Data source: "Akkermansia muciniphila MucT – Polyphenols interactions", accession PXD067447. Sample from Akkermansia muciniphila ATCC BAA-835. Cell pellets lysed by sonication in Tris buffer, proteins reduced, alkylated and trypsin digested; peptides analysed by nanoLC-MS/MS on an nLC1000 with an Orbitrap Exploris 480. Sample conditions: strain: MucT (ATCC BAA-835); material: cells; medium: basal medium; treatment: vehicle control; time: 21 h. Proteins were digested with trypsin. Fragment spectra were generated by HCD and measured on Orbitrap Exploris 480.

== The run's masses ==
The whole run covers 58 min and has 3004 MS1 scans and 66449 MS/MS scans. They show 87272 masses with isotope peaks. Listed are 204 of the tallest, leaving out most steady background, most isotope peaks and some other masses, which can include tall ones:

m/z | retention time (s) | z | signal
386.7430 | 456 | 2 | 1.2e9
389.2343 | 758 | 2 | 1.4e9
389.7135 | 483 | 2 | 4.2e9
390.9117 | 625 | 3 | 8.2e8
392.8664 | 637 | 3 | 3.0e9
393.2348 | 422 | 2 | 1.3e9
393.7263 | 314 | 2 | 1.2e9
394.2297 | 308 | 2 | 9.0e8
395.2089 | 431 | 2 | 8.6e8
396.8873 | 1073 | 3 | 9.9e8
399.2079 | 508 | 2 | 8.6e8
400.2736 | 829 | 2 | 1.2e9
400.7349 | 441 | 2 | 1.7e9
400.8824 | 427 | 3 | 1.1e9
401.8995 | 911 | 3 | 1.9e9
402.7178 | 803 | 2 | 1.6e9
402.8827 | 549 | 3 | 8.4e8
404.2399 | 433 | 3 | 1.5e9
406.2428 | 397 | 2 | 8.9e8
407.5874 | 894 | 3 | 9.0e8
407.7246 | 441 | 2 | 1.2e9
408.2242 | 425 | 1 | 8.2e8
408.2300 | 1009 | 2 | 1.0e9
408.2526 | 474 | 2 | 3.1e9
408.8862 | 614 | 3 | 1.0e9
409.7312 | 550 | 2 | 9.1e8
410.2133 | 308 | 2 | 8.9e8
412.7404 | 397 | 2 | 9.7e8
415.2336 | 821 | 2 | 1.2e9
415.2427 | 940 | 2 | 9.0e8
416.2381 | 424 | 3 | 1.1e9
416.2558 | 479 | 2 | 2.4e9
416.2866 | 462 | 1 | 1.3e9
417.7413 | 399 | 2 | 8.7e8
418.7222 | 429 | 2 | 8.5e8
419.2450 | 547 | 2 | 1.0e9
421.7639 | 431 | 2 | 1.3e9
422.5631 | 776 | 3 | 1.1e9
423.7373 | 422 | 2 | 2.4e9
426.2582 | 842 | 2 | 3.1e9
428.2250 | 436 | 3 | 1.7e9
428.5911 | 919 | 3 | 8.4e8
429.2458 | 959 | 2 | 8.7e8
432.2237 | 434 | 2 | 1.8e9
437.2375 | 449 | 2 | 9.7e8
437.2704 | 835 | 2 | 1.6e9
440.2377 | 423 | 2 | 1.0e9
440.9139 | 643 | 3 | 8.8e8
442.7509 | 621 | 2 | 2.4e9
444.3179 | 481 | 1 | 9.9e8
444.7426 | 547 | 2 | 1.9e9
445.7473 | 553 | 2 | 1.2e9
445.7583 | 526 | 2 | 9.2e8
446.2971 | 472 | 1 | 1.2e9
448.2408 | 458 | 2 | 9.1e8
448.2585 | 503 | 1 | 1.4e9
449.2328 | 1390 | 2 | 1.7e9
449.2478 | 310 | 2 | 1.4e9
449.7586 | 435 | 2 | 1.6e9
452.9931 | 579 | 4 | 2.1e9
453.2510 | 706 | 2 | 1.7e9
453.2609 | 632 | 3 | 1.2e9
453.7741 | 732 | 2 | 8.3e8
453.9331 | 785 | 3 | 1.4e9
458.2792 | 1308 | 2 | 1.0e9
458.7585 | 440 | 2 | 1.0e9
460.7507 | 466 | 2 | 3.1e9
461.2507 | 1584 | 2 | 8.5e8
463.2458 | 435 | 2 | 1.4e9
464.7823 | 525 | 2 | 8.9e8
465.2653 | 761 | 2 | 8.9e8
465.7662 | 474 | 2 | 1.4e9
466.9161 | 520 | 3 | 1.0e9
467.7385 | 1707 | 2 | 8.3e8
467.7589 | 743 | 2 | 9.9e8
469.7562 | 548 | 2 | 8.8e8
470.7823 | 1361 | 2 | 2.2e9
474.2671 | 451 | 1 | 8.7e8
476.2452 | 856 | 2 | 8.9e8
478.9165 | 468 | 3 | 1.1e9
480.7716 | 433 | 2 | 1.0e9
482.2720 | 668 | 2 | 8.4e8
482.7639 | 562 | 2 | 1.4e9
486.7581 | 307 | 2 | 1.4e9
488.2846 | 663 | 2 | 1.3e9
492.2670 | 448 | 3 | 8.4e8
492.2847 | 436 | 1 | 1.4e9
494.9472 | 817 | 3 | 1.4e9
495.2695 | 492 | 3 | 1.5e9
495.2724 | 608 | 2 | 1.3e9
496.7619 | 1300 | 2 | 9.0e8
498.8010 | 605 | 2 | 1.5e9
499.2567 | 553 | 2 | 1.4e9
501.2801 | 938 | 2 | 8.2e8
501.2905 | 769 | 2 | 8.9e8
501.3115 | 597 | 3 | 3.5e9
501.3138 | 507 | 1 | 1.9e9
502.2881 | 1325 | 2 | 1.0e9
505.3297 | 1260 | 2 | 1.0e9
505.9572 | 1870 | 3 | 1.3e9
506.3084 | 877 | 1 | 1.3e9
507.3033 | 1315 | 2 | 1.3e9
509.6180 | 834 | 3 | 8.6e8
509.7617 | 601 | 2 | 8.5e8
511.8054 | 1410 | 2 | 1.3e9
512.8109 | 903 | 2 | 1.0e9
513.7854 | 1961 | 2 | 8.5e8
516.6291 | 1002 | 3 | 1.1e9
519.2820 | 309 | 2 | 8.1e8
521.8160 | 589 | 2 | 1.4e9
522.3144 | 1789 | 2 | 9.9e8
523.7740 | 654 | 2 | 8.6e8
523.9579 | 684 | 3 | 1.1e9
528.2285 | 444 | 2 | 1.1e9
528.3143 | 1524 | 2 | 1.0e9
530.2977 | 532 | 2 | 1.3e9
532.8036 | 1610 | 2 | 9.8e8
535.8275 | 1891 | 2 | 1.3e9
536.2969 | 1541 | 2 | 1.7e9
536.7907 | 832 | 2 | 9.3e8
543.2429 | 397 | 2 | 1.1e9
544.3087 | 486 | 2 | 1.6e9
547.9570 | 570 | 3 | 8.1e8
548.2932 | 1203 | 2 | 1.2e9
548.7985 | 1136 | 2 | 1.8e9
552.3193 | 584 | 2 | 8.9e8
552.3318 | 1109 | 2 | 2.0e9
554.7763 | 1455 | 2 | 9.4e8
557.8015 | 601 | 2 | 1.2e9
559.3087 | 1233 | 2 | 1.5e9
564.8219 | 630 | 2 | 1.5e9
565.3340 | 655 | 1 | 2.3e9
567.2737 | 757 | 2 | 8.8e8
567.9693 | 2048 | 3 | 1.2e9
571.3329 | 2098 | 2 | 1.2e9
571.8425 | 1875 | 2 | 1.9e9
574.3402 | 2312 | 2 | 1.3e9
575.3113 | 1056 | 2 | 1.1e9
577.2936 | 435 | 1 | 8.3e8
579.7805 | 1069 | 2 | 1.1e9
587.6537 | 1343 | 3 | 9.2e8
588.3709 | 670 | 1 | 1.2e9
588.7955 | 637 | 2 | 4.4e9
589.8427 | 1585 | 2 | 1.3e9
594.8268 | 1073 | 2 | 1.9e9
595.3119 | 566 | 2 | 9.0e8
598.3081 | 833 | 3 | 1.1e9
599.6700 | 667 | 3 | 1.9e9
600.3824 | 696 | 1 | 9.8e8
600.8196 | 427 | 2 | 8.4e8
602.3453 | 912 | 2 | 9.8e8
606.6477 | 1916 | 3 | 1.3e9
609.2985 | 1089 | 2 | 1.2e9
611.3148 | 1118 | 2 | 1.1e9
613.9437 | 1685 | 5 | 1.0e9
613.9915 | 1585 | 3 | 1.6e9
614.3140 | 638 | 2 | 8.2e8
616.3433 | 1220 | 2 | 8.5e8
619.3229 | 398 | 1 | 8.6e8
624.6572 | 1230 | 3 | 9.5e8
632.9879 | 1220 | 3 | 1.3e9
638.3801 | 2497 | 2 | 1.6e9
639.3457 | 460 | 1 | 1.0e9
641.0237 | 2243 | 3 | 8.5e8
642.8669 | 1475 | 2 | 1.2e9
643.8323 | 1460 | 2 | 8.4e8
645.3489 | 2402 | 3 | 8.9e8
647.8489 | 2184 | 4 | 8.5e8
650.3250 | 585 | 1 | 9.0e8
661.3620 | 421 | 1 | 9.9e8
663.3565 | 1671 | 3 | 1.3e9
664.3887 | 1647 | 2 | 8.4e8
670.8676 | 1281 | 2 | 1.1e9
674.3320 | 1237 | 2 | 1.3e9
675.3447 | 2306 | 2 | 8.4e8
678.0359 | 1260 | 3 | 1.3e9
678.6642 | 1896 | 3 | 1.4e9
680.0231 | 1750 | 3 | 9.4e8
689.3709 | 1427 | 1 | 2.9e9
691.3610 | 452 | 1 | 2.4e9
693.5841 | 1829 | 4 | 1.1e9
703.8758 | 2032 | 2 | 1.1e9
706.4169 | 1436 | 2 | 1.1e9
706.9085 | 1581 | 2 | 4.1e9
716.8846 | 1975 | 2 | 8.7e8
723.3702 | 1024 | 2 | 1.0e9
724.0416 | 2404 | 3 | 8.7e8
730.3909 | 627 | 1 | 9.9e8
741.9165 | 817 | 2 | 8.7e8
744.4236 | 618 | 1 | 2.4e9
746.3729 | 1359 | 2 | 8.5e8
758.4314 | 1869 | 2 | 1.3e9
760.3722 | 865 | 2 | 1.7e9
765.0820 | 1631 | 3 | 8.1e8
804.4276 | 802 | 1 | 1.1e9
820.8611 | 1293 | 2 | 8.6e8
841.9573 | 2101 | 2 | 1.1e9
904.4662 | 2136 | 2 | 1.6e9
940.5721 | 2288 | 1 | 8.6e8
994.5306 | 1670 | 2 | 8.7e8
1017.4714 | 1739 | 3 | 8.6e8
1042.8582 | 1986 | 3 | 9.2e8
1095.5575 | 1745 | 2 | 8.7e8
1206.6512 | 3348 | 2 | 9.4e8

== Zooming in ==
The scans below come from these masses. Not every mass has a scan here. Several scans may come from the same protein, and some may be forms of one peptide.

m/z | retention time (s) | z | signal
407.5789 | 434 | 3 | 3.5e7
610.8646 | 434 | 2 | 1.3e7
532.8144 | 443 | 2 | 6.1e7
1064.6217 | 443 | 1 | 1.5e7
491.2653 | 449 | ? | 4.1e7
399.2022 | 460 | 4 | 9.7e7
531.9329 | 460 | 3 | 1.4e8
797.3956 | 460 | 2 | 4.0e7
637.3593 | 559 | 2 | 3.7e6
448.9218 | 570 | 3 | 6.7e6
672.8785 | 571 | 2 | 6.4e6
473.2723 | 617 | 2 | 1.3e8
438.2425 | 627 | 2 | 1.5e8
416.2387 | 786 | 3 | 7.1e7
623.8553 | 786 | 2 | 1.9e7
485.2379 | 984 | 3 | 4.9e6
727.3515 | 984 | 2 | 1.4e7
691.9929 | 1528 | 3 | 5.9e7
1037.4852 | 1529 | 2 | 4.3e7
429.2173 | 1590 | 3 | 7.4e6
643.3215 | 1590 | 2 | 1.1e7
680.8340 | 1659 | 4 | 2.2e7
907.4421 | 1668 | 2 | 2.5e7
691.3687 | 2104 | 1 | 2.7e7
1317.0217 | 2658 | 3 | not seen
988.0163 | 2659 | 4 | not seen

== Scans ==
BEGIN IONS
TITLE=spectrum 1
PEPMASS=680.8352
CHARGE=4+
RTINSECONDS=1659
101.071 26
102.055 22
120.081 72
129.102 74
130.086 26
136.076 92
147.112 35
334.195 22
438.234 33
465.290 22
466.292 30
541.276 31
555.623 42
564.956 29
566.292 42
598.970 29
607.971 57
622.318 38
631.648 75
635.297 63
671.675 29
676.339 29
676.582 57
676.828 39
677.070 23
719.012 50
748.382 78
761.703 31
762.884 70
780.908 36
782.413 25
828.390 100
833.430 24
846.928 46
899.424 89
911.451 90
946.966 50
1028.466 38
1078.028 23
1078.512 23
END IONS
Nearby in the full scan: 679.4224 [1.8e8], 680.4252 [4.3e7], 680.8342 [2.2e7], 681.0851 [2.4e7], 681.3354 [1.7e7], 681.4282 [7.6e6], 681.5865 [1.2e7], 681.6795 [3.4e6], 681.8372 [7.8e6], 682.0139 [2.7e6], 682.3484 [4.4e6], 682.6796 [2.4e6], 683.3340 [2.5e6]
Best candidate: FRMAELYEARKEPAEAFDQYQK (confidence 0.99)
Assignments: 147.11 y1; 438.23 y3; 566.29 y4; 828.39 y6; 899.42 y7; 1028.47 y8; 635.30 b5; 748.38 b6; 911.45 b7; 762.88 b12^2; 541.28 b13^3; 846.93 b14^2; 564.96 b14^3; 607.97 b15^3; 946.97 b16^2; 631.65 b16^3; 1078.03 b18^2; 719.01 b18^3; 761.70 b19^3; 129.10 y1-18; 130.09 y1-17; 676.34 p-18^4; 676.58 p-17^4; 101.07 imm Q; 102.06 imm E; 120.08 imm F; 136.08 imm Y; 676.83 p-17^4 iso1

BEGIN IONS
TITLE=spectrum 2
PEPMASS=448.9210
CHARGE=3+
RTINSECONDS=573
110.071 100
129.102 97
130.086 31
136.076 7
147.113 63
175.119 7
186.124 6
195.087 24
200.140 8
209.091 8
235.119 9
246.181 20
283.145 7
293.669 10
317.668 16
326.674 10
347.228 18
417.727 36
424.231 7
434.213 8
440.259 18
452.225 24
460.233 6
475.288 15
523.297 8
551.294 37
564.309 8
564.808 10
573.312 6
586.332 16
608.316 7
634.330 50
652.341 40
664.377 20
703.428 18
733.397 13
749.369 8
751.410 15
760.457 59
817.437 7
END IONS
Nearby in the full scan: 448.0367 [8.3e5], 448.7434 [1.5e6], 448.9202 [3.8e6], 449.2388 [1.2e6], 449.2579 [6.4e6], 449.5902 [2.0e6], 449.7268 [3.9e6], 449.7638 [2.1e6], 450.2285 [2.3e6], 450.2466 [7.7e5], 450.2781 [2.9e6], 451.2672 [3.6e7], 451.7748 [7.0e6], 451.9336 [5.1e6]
Best candidate: AKEAKNDLSGAIK (confidence 0.90)
Assignments: 147.11 y1; 475.29 y5; 817.44 y8; 573.31 y11^2; 200.14 b2; 129.10 y1-18; 130.09 y1-17; 564.31 y11-18^2; 564.81 y11-18^2 iso1
Likely also present: HGGSIVTVK, charge 2, m/z 449.26; its peaks: 195.09 b2; 246.18 y2; 347.23 y3; 452.23 b5; 551.29 b6; 652.34 b7; 751.41 b8; 760.46 y8

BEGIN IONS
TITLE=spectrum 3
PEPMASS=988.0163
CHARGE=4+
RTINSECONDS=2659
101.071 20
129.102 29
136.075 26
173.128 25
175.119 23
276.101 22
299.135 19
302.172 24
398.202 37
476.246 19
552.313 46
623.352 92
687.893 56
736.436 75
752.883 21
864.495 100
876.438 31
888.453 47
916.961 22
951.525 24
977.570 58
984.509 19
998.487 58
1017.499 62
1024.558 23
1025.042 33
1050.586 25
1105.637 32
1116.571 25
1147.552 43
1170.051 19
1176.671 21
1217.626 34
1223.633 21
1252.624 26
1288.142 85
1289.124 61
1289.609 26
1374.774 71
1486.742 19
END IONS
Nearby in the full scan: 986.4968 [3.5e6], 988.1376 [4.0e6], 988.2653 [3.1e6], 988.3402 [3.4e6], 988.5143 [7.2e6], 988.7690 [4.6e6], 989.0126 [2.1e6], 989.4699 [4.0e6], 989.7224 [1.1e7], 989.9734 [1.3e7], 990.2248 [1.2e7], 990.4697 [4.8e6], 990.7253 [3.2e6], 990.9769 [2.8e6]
Best candidate: GRMKEAIEAYQNLVDNYPNSPLAPTAQLQIATLYR (confidence 0.90)
Assignments: 175.12 y1; 552.31 y4; 623.35 y5; 736.44 y6; 864.50 y7; 977.57 y8; 1105.64 y9; 1176.67 y10; 1374.77 y12; 687.89 y12^2; 752.88 b13^2; 916.96 b16^2; 998.49 b17^2; 1147.55 b20^2; 1252.62 b22^2; 1288.14 b23^2; 1486.74 b27^2; 299.14 int. PNS; 398.20 int. PTAQ; 101.07 imm Q; 136.08 imm Y

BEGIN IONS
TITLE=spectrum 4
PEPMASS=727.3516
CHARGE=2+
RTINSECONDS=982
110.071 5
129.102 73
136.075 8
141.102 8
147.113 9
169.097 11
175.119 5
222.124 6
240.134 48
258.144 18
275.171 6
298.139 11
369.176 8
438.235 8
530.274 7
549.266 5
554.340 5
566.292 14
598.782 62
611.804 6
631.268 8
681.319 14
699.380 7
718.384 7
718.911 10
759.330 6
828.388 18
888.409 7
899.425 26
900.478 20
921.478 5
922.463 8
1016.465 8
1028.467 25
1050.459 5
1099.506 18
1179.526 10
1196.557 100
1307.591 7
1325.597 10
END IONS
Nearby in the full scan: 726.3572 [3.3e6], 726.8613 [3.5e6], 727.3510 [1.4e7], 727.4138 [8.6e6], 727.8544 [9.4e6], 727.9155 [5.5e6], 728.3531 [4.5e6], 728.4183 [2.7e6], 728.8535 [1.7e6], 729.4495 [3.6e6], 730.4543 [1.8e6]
Against scan 1, the neutral mass is about 1266.62 Da lighter. Recurring here: that scan's y1, y3, y4, y6, y7 and y8.
Best candidate: KEPAEAFDQYQK (confidence 0.99)
Assignments: 147.11 y1; 275.17 y2; 438.24 y3; 566.29 y4; 681.32 y5; 828.39 y6; 899.43 y7; 1028.47 y8; 1099.51 y9; 1196.56 y10; 598.78 y10^2; 1325.60 y11; 258.14 b2; 888.41 b8; 1016.47 b9; 1179.53 b10; 1307.59 b11; 129.10 y1-18; 549.27 y4-17; 240.13 b2-18; 141.10 int. PA-28; 169.10 int. PA; 298.14 int. EPA; 369.18 int. PAEA; 631.27 int. PAEAFD; 136.08 imm Y

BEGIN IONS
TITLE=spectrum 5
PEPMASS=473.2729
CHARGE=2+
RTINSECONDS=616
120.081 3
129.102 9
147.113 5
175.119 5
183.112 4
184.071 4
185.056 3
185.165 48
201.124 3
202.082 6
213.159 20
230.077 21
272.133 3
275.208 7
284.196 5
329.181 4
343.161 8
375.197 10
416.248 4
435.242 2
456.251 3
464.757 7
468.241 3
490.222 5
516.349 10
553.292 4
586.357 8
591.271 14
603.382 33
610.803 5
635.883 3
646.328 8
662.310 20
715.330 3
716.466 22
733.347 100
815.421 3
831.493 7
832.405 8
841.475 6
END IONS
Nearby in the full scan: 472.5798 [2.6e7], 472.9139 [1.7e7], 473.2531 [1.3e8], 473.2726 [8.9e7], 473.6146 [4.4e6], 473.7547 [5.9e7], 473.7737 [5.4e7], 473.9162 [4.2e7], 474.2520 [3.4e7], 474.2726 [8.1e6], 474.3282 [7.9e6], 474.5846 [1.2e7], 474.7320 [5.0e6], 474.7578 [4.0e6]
Best candidate: NDLSGAIKK (confidence 0.99)
Assignments: 147.11 y1; 275.21 y2; 516.35 y5; 603.38 y6; 716.47 y7; 831.49 y8; 416.25 y8^2; 230.08 b2; 343.16 b3; 129.10 y1-18; 586.36 y6-17; 202.08 a2; 464.76 p-17^2; 329.18 int. LSGA
Likely also present: LVAATDAER, charge 2, m/z 473.25; its peaks: 175.12 y1; 213.16 b2; 284.20 b3; 375.20 y3; 490.22 y4; 591.27 y5; 662.31 y6; 733.35 y7

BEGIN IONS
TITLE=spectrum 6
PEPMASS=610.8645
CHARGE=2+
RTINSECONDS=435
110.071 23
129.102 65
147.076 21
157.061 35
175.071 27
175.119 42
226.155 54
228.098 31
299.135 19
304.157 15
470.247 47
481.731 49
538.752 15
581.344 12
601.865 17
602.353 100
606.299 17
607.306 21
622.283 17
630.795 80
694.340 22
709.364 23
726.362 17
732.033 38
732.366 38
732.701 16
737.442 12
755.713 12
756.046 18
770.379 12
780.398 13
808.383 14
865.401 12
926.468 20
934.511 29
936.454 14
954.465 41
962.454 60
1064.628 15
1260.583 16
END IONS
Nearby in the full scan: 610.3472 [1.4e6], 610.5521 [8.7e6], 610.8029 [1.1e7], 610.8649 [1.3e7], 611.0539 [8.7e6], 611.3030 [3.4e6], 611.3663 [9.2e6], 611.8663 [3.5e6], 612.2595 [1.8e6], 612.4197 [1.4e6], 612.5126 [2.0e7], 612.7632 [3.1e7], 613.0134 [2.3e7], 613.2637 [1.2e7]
Best candidate: RVVEKHPLSR (confidence 0.90)
Assignments: 175.12 y1; 737.44 y6; 1064.63 y9; 601.87 p-18^2; 602.35 p-17^2; 110.07 imm H

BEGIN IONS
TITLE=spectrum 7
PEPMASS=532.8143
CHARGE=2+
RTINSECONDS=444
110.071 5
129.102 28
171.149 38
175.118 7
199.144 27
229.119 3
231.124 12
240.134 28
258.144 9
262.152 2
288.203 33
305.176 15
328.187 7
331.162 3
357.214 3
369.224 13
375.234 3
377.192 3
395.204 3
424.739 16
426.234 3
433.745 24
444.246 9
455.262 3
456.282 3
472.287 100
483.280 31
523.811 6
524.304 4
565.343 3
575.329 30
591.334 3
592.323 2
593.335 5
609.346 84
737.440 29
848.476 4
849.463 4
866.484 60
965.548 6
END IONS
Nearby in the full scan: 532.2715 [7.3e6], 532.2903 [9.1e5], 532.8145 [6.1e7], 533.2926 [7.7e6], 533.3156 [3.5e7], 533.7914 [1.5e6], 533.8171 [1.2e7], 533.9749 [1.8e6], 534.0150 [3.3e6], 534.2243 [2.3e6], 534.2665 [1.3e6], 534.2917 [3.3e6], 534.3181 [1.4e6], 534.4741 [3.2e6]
Best candidate: VVEKHPLSR (confidence 0.99)
Assignments: 175.12 y1; 262.15 y2; 375.23 y3; 472.29 y4; 609.35 y5; 305.18 y5^2; 737.44 y6; 369.22 y6^2; 866.48 y7; 433.75 y7^2; 965.55 y8; 483.28 y8^2; 199.14 b2; 328.19 b3; 456.28 b4; 593.34 b5; 455.26 y4-17; 591.33 y5-18; 592.32 y5-17; 848.48 y7-18; 849.46 y7-17; 424.74 y7-18^2; 575.33 b5-18; 171.15 a2; 565.34 a5; 523.81 p-18^2; 524.30 p-17^2; 229.12 int. VE; 240.13 int. EK-18; 258.14 int. EK; 357.21 int. VEK; 377.19 int. EKH-18; 395.20 int. EKH; 110.07 imm H

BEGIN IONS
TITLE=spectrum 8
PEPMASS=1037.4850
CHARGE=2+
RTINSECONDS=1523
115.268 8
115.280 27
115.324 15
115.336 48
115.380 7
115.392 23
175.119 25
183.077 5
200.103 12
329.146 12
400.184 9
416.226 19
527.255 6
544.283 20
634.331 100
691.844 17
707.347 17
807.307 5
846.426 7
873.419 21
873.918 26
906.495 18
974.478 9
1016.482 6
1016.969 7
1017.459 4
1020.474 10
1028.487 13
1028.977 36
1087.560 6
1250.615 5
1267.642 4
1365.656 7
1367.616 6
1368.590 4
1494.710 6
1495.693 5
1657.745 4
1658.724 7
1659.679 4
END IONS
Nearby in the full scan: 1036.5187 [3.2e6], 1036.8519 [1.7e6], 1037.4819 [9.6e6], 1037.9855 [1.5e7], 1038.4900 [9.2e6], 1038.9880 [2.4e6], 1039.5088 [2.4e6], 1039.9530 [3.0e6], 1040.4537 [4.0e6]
Best candidate: AQEAYEDYLQRYPNSAR (confidence 0.99)
Assignments: 175.12 y1; 544.28 y5; 707.35 y6; 634.33 y10^2; 691.84 y11^2; 873.42 y14^2; 200.10 b2; 329.15 b3; 400.18 b4; 1367.62 b11; 527.26 y5-17; 846.43 y7-17; 974.48 y8-17; 1087.56 y9-17; 1365.66 y11-17; 1494.71 y12-17; 183.08 b2-17; 1028.49 p-18^2; 1028.98 p-17^2; 873.92 y14^2 iso1

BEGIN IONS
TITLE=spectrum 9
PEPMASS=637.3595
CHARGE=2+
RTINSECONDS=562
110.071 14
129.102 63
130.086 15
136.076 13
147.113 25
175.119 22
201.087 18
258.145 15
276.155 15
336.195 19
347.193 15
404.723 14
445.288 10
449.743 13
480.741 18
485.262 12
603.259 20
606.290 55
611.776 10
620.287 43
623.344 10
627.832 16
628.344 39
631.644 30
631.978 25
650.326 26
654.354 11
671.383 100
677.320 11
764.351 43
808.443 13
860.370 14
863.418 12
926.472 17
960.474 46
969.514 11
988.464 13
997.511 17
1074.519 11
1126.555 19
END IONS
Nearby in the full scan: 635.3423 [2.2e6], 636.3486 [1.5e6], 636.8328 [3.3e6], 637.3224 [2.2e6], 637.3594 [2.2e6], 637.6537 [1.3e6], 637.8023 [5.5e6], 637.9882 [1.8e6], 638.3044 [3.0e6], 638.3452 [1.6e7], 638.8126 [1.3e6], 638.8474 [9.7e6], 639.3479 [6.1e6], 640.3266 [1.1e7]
Best candidate: EAKNDLSGAIKK (confidence 0.60)
Assignments: 147.11 y1; 201.09 b2; 129.10 y1-18; 130.09 y1-17; 628.34 p-18^2
Likely also present: RYSKDLYAEK, charge 2, m/z 636.83; its peaks: 276.16 y2; 347.19 y3; 623.34 y5; 650.33 b5; 926.47 b7; 997.51 b8; 1126.56 b9

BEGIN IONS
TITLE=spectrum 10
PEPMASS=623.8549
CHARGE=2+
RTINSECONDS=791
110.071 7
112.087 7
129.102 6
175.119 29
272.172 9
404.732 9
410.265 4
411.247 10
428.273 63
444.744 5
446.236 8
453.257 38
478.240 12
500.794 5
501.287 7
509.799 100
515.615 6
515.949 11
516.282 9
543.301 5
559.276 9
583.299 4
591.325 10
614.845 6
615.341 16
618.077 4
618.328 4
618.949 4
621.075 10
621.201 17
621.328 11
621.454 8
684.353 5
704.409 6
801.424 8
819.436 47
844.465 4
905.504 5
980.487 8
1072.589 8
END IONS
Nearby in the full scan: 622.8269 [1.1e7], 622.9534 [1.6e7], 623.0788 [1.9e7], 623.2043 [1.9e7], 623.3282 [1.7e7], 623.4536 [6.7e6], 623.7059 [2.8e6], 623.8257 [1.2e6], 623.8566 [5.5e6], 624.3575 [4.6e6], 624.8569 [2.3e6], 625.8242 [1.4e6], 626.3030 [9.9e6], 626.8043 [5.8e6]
Best candidate: HPLSREAPLAR (confidence 0.90)
Assignments: 175.12 y1; 591.33 b5; 444.74 b8^2; 501.29 b9^2; 1072.59 b10; 614.85 p-18^2; 615.34 p-17^2; 110.07 imm H; 112.09 imm R-17

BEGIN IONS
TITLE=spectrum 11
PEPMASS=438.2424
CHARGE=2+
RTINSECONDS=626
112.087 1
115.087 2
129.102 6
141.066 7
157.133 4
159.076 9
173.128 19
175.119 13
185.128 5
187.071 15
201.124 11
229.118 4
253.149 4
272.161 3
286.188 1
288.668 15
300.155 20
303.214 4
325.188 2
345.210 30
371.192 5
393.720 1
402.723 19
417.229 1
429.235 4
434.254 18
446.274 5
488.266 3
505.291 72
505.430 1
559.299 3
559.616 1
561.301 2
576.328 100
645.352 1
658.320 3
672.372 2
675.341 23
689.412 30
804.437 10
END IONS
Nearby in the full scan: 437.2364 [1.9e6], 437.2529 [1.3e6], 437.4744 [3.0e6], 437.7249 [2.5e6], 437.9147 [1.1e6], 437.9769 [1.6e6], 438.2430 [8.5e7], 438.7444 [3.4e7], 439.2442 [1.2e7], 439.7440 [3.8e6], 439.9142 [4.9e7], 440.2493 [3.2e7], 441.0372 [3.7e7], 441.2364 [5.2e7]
Best candidate: ADLAAMKR (confidence 0.99)
Assignments: 175.12 y1; 303.21 y2; 434.25 y3; 505.29 y4; 253.15 y4^2; 576.33 y5; 288.67 y5^2; 689.41 y6; 345.21 y6^2; 804.44 y7; 402.72 y7^2; 187.07 b2; 300.16 b3; 371.19 b4; 286.19 y2-17; 417.23 y3-17; 488.27 y4-17; 559.30 y5-17; 393.72 y7-18^2; 159.08 a2; 272.16 a3; 429.24 p-18^2; 157.13 int. LA-28; 185.13 int. LA; 201.12 int. DL-28; 229.12 int. DL; 112.09 imm R-17

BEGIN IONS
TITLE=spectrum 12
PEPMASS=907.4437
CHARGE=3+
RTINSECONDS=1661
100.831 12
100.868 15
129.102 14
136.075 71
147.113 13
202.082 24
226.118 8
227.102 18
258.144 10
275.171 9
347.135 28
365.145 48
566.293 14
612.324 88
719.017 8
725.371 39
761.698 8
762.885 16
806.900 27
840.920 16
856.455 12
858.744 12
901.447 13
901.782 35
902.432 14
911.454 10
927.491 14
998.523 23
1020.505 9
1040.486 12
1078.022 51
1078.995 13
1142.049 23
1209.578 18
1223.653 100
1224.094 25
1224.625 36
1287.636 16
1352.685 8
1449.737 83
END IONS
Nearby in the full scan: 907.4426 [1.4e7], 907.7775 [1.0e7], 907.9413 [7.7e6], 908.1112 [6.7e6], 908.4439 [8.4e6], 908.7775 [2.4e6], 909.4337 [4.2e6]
Same neutral mass as scan 1, in a different charge state and at about the same time. Recurring here: scan 1's b12^2, b18^2, y1 and y4.
Best candidate: FRMAELYEARKEPAEAFDQYQK (confidence 0.90)
Assignments: 147.11 y1; 275.17 y2; 566.29 y4; 840.92 y14^2; 1040.49 b8; 762.89 b12^2; 1020.51 b17^2; 1078.02 b18^2; 1142.05 b19^2; 129.10 y1-18; 258.14 y2-17; 901.45 p-18^3; 136.08 imm Y; 901.78 p-18^3 iso1
Likely also present: NSYPEPQAAYQIAYAK, charge 2, m/z 907.44; its peaks: 202.08 b2; 365.15 b3; 856.46 y7; 927.49 y8; 1352.69 y12; 1449.74 y13

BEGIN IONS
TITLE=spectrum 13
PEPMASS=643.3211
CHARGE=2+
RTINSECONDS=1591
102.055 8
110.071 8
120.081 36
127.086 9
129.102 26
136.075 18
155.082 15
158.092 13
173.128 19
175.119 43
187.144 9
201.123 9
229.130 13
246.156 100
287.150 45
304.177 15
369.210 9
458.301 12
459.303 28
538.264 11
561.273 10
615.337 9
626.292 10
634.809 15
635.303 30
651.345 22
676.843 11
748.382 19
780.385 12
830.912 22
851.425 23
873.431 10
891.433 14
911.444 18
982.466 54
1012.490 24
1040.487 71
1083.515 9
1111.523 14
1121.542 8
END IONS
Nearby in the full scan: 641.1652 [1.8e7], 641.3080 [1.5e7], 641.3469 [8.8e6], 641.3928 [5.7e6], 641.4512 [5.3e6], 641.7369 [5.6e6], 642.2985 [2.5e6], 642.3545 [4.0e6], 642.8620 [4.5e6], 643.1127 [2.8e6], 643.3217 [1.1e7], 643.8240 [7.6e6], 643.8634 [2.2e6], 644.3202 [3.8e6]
Compared with scan 1, this peptide measures about 1434.68 Da lighter. Shared peaks include that scan's b5, b6 and b7.
Best candidate: FRMAELYEAR (confidence 0.99)
Assignments: 175.12 y1; 246.16 y2; 538.26 y4; 651.35 y5; 780.39 y6; 851.43 y7; 982.47 y8; 304.18 b2; 635.30 b5; 748.38 b6; 911.44 b7; 1040.49 b8; 1111.52 b9; 158.09 y1-17; 229.13 y2-17; 1121.54 y9-17; 561.27 y9-17^2; 287.15 b2-17; 1012.49 a8; 634.81 p-17^2; 102.06 imm E; 120.08 imm F; 136.08 imm Y

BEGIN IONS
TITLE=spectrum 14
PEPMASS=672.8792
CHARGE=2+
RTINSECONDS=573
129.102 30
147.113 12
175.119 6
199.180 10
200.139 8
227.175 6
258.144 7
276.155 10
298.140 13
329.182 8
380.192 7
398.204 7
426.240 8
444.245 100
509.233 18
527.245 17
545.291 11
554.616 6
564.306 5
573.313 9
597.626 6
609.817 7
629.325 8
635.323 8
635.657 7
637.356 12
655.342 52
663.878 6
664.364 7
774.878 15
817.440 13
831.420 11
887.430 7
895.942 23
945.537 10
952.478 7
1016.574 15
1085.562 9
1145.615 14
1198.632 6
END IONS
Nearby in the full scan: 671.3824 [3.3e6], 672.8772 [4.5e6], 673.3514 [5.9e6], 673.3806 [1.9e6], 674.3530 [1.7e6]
The same neutral mass as scan 2, in a different charge state and at about the same time. Shared peaks include scan 2's b2, y1, y8 and y11^2.
Best candidate: AKEAKNDLSGAIK (confidence 0.99)
Assignments: 147.11 y1; 817.44 y8; 945.54 y9; 1016.57 y10; 1145.62 y11; 573.31 y11^2; 637.36 y12^2; 200.14 b2; 329.18 b3; 1085.56 b11; 1198.63 b12; 129.10 y1-18; 564.31 y11-18^2; 663.88 p-18^2; 664.36 p-17^2; 258.14 int. LSG

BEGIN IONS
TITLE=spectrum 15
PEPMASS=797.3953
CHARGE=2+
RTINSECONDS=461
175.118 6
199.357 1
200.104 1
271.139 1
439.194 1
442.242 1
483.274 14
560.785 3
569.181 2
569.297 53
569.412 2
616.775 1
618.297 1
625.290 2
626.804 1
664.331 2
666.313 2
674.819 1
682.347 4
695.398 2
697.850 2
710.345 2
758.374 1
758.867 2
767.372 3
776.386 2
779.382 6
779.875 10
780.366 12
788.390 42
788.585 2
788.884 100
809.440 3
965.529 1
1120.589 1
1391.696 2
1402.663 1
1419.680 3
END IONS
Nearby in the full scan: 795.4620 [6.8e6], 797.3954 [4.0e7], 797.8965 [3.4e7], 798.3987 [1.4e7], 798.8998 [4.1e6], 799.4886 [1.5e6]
Best candidate: QAAADGDRNHVNVAR (confidence 0.99)
Assignments: 175.12 y1; 695.40 y6; 809.44 y7; 965.53 y8; 483.27 y8^2; 569.30 y10^2; 626.80 y11^2; 697.85 y13^2; 200.10 b2; 271.14 b3; 625.29 b12^2; 674.82 b13^2; 1419.68 b14; 710.35 b14^2; 442.24 y4-17; 560.79 y10-17^2; 618.30 y11-17^2; 439.19 b5-18; 616.78 b12-17^2; 666.31 b13-17^2; 1402.66 b14-17; 788.39 p-18^2; 788.88 p-17^2

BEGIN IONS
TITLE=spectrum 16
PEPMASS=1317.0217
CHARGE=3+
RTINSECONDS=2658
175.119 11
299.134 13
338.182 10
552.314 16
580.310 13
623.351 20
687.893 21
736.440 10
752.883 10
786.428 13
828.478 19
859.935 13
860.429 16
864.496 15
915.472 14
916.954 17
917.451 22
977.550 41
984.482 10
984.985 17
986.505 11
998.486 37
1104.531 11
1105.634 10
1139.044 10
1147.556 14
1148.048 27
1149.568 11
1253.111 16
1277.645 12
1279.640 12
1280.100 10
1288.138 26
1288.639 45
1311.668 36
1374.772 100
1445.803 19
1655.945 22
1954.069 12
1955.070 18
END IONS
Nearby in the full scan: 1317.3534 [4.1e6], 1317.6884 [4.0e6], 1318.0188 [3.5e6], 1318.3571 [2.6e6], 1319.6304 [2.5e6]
Same neutral mass as scan 3, in a different charge state and at about the same time. Recurring here: scan 3's y1, y4, y5, y6, y7, y9, y12 and y12^2.
Best candidate: GRMKEAIEAYQNLVDNYPNSPLAPTAQLQIATLYR (confidence 0.99)
Assignments: 175.12 y1; 338.18 y2; 552.31 y4; 623.35 y5; 736.44 y6; 864.50 y7; 1105.63 y9; 1374.77 y12; 687.89 y12^2; 1445.80 y13; 1655.95 y15; 828.48 y15^2; 1954.07 y18; 977.55 y18^2; 786.43 b7; 915.47 b8; 986.51 b9; 1149.57 b10; 1277.65 b11; 752.88 b13^2; 859.94 b15^2; 916.95 b16^2; 998.49 b17^2; 1147.56 b20^2; 1288.14 b23^2; 1139.04 b20-17^2; 1279.64 b23-17^2; 299.13 int. PNS; 580.31 int. PNSPLA; 917.45 b16^2 iso1; 1148.05 b20^2 iso1; 1288.64 b23^2 iso1; 1955.07 y18 iso1

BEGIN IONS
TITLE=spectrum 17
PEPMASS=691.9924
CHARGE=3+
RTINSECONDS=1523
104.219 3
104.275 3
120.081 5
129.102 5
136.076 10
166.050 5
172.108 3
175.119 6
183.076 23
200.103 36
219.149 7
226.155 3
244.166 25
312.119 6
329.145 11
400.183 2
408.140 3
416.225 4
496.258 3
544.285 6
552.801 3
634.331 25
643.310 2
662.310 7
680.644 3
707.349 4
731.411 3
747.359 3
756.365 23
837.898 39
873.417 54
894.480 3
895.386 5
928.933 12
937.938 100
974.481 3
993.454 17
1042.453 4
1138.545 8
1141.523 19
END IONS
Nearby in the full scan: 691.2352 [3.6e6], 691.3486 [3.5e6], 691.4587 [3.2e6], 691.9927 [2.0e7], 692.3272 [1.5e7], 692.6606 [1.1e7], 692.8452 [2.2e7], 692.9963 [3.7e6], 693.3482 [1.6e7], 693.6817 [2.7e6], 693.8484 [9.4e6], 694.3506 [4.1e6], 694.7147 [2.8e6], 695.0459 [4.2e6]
The same neutral mass as scan 8, at another charge and at about the same time. Recurring here: that scan's b2, b3, b4, y1, y5, y6, y10^2 and y14^2.
Best candidate: AQEAYEDYLQRYPNSAR (confidence 0.99)
Assignments: 175.12 y1; 544.29 y5; 707.35 y6; 496.26 y8^2; 552.80 y9^2; 634.33 y10^2; 756.37 y12^2; 837.90 y13^2; 873.42 y14^2; 937.94 y15^2; 200.10 b2; 329.15 b3; 400.18 b4; 974.48 y8-17; 747.36 y12-18^2; 928.93 y15-18^2; 993.45 y16-17^2; 183.08 b2-17; 312.12 b3-17; 172.11 a2; 408.14 int. YED; 136.08 imm Y
Likely also present: VFDEYMLKDPK, charge 2, m/z 692.85; its peaks: 244.17 y2; 731.41 y6; 894.48 y7; 1138.55 y9; 1141.52 b9

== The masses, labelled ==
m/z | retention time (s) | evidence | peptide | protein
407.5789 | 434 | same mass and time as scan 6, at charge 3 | RVVEKHPLSR | Tetratricopeptide TPR_2 repeat protein (B2UPH0)
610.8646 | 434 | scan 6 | RVVEKHPLSR | Tetratricopeptide TPR_2 repeat protein (B2UPH0)
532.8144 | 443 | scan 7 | VVEKHPLSR | Tetratricopeptide TPR_2 repeat protein (B2UPH0)
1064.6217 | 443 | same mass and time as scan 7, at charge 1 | VVEKHPLSR | Tetratricopeptide TPR_2 repeat protein (B2UPH0)
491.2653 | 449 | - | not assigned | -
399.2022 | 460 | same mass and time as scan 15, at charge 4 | QAAADGDRNHVNVAR | Tetratricopeptide TPR_2 repeat protein (B2UPH0)
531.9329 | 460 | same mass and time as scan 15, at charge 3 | QAAADGDRNHVNVAR | Tetratricopeptide TPR_2 repeat protein (B2UPH0)
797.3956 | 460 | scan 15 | QAAADGDRNHVNVAR | Tetratricopeptide TPR_2 repeat protein (B2UPH0)
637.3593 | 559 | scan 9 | EAKNDLSGAIKK (uncertain) | Tetratricopeptide TPR_2 repeat protein (B2UPH0), if the peptide is right
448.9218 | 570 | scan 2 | AKEAKNDLSGAIK | Tetratricopeptide TPR_2 repeat protein (B2UPH0)
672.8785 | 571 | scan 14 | AKEAKNDLSGAIK | Tetratricopeptide TPR_2 repeat protein (B2UPH0)
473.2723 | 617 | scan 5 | NDLSGAIKK | Tetratricopeptide TPR_2 repeat protein (B2UPH0)
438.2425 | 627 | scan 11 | ADLAAMKR | Tetratricopeptide TPR_2 repeat protein (B2UPH0)
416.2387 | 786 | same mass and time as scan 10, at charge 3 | HPLSREAPLAR | Tetratricopeptide TPR_2 repeat protein (B2UPH0)
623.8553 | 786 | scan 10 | HPLSREAPLAR | Tetratricopeptide TPR_2 repeat protein (B2UPH0)
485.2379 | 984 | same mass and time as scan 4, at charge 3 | KEPAEAFDQYQK | Tetratricopeptide TPR_2 repeat protein (B2UPH0)
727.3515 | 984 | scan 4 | KEPAEAFDQYQK | Tetratricopeptide TPR_2 repeat protein (B2UPH0)
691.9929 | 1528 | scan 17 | AQEAYEDYLQRYPNSAR | Tetratricopeptide TPR_2 repeat protein (B2UPH0)
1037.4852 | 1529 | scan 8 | AQEAYEDYLQRYPNSAR | Tetratricopeptide TPR_2 repeat protein (B2UPH0)
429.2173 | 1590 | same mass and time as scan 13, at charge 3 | FRMAELYEAR | Tetratricopeptide TPR_2 repeat protein (B2UPH0)
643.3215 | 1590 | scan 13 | FRMAELYEAR | Tetratricopeptide TPR_2 repeat protein (B2UPH0)
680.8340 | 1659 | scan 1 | FRMAELYEARKEPAEAFDQYQK | Tetratricopeptide TPR_2 repeat protein (B2UPH0)
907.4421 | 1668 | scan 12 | FRMAELYEARKEPAEAFDQYQK | Tetratricopeptide TPR_2 repeat protein (B2UPH0)
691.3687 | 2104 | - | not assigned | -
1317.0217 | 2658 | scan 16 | GRMKEAIEAYQNLVDNYPNSPLAPTAQLQIATLYR | Tetratricopeptide TPR_2 repeat protein (B2UPH0)
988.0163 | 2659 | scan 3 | GRMKEAIEAYQNLVDNYPNSPLAPTAQLQIATLYR | Tetratricopeptide TPR_2 repeat protein (B2UPH0)

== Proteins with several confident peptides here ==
- Scans 1, 2, 3, 4, 5, 6, 7, 8, 10, 11, 12, 13, 14, 15, 16 and 17: 12 peptides of Tetratricopeptide TPR_2 repeat protein (Amuc_0610, B2UPH0). These scans cover residues 49-62, 65-102, 181-247 and 253-260 of its 316 residues. Scan 9 may belong here too.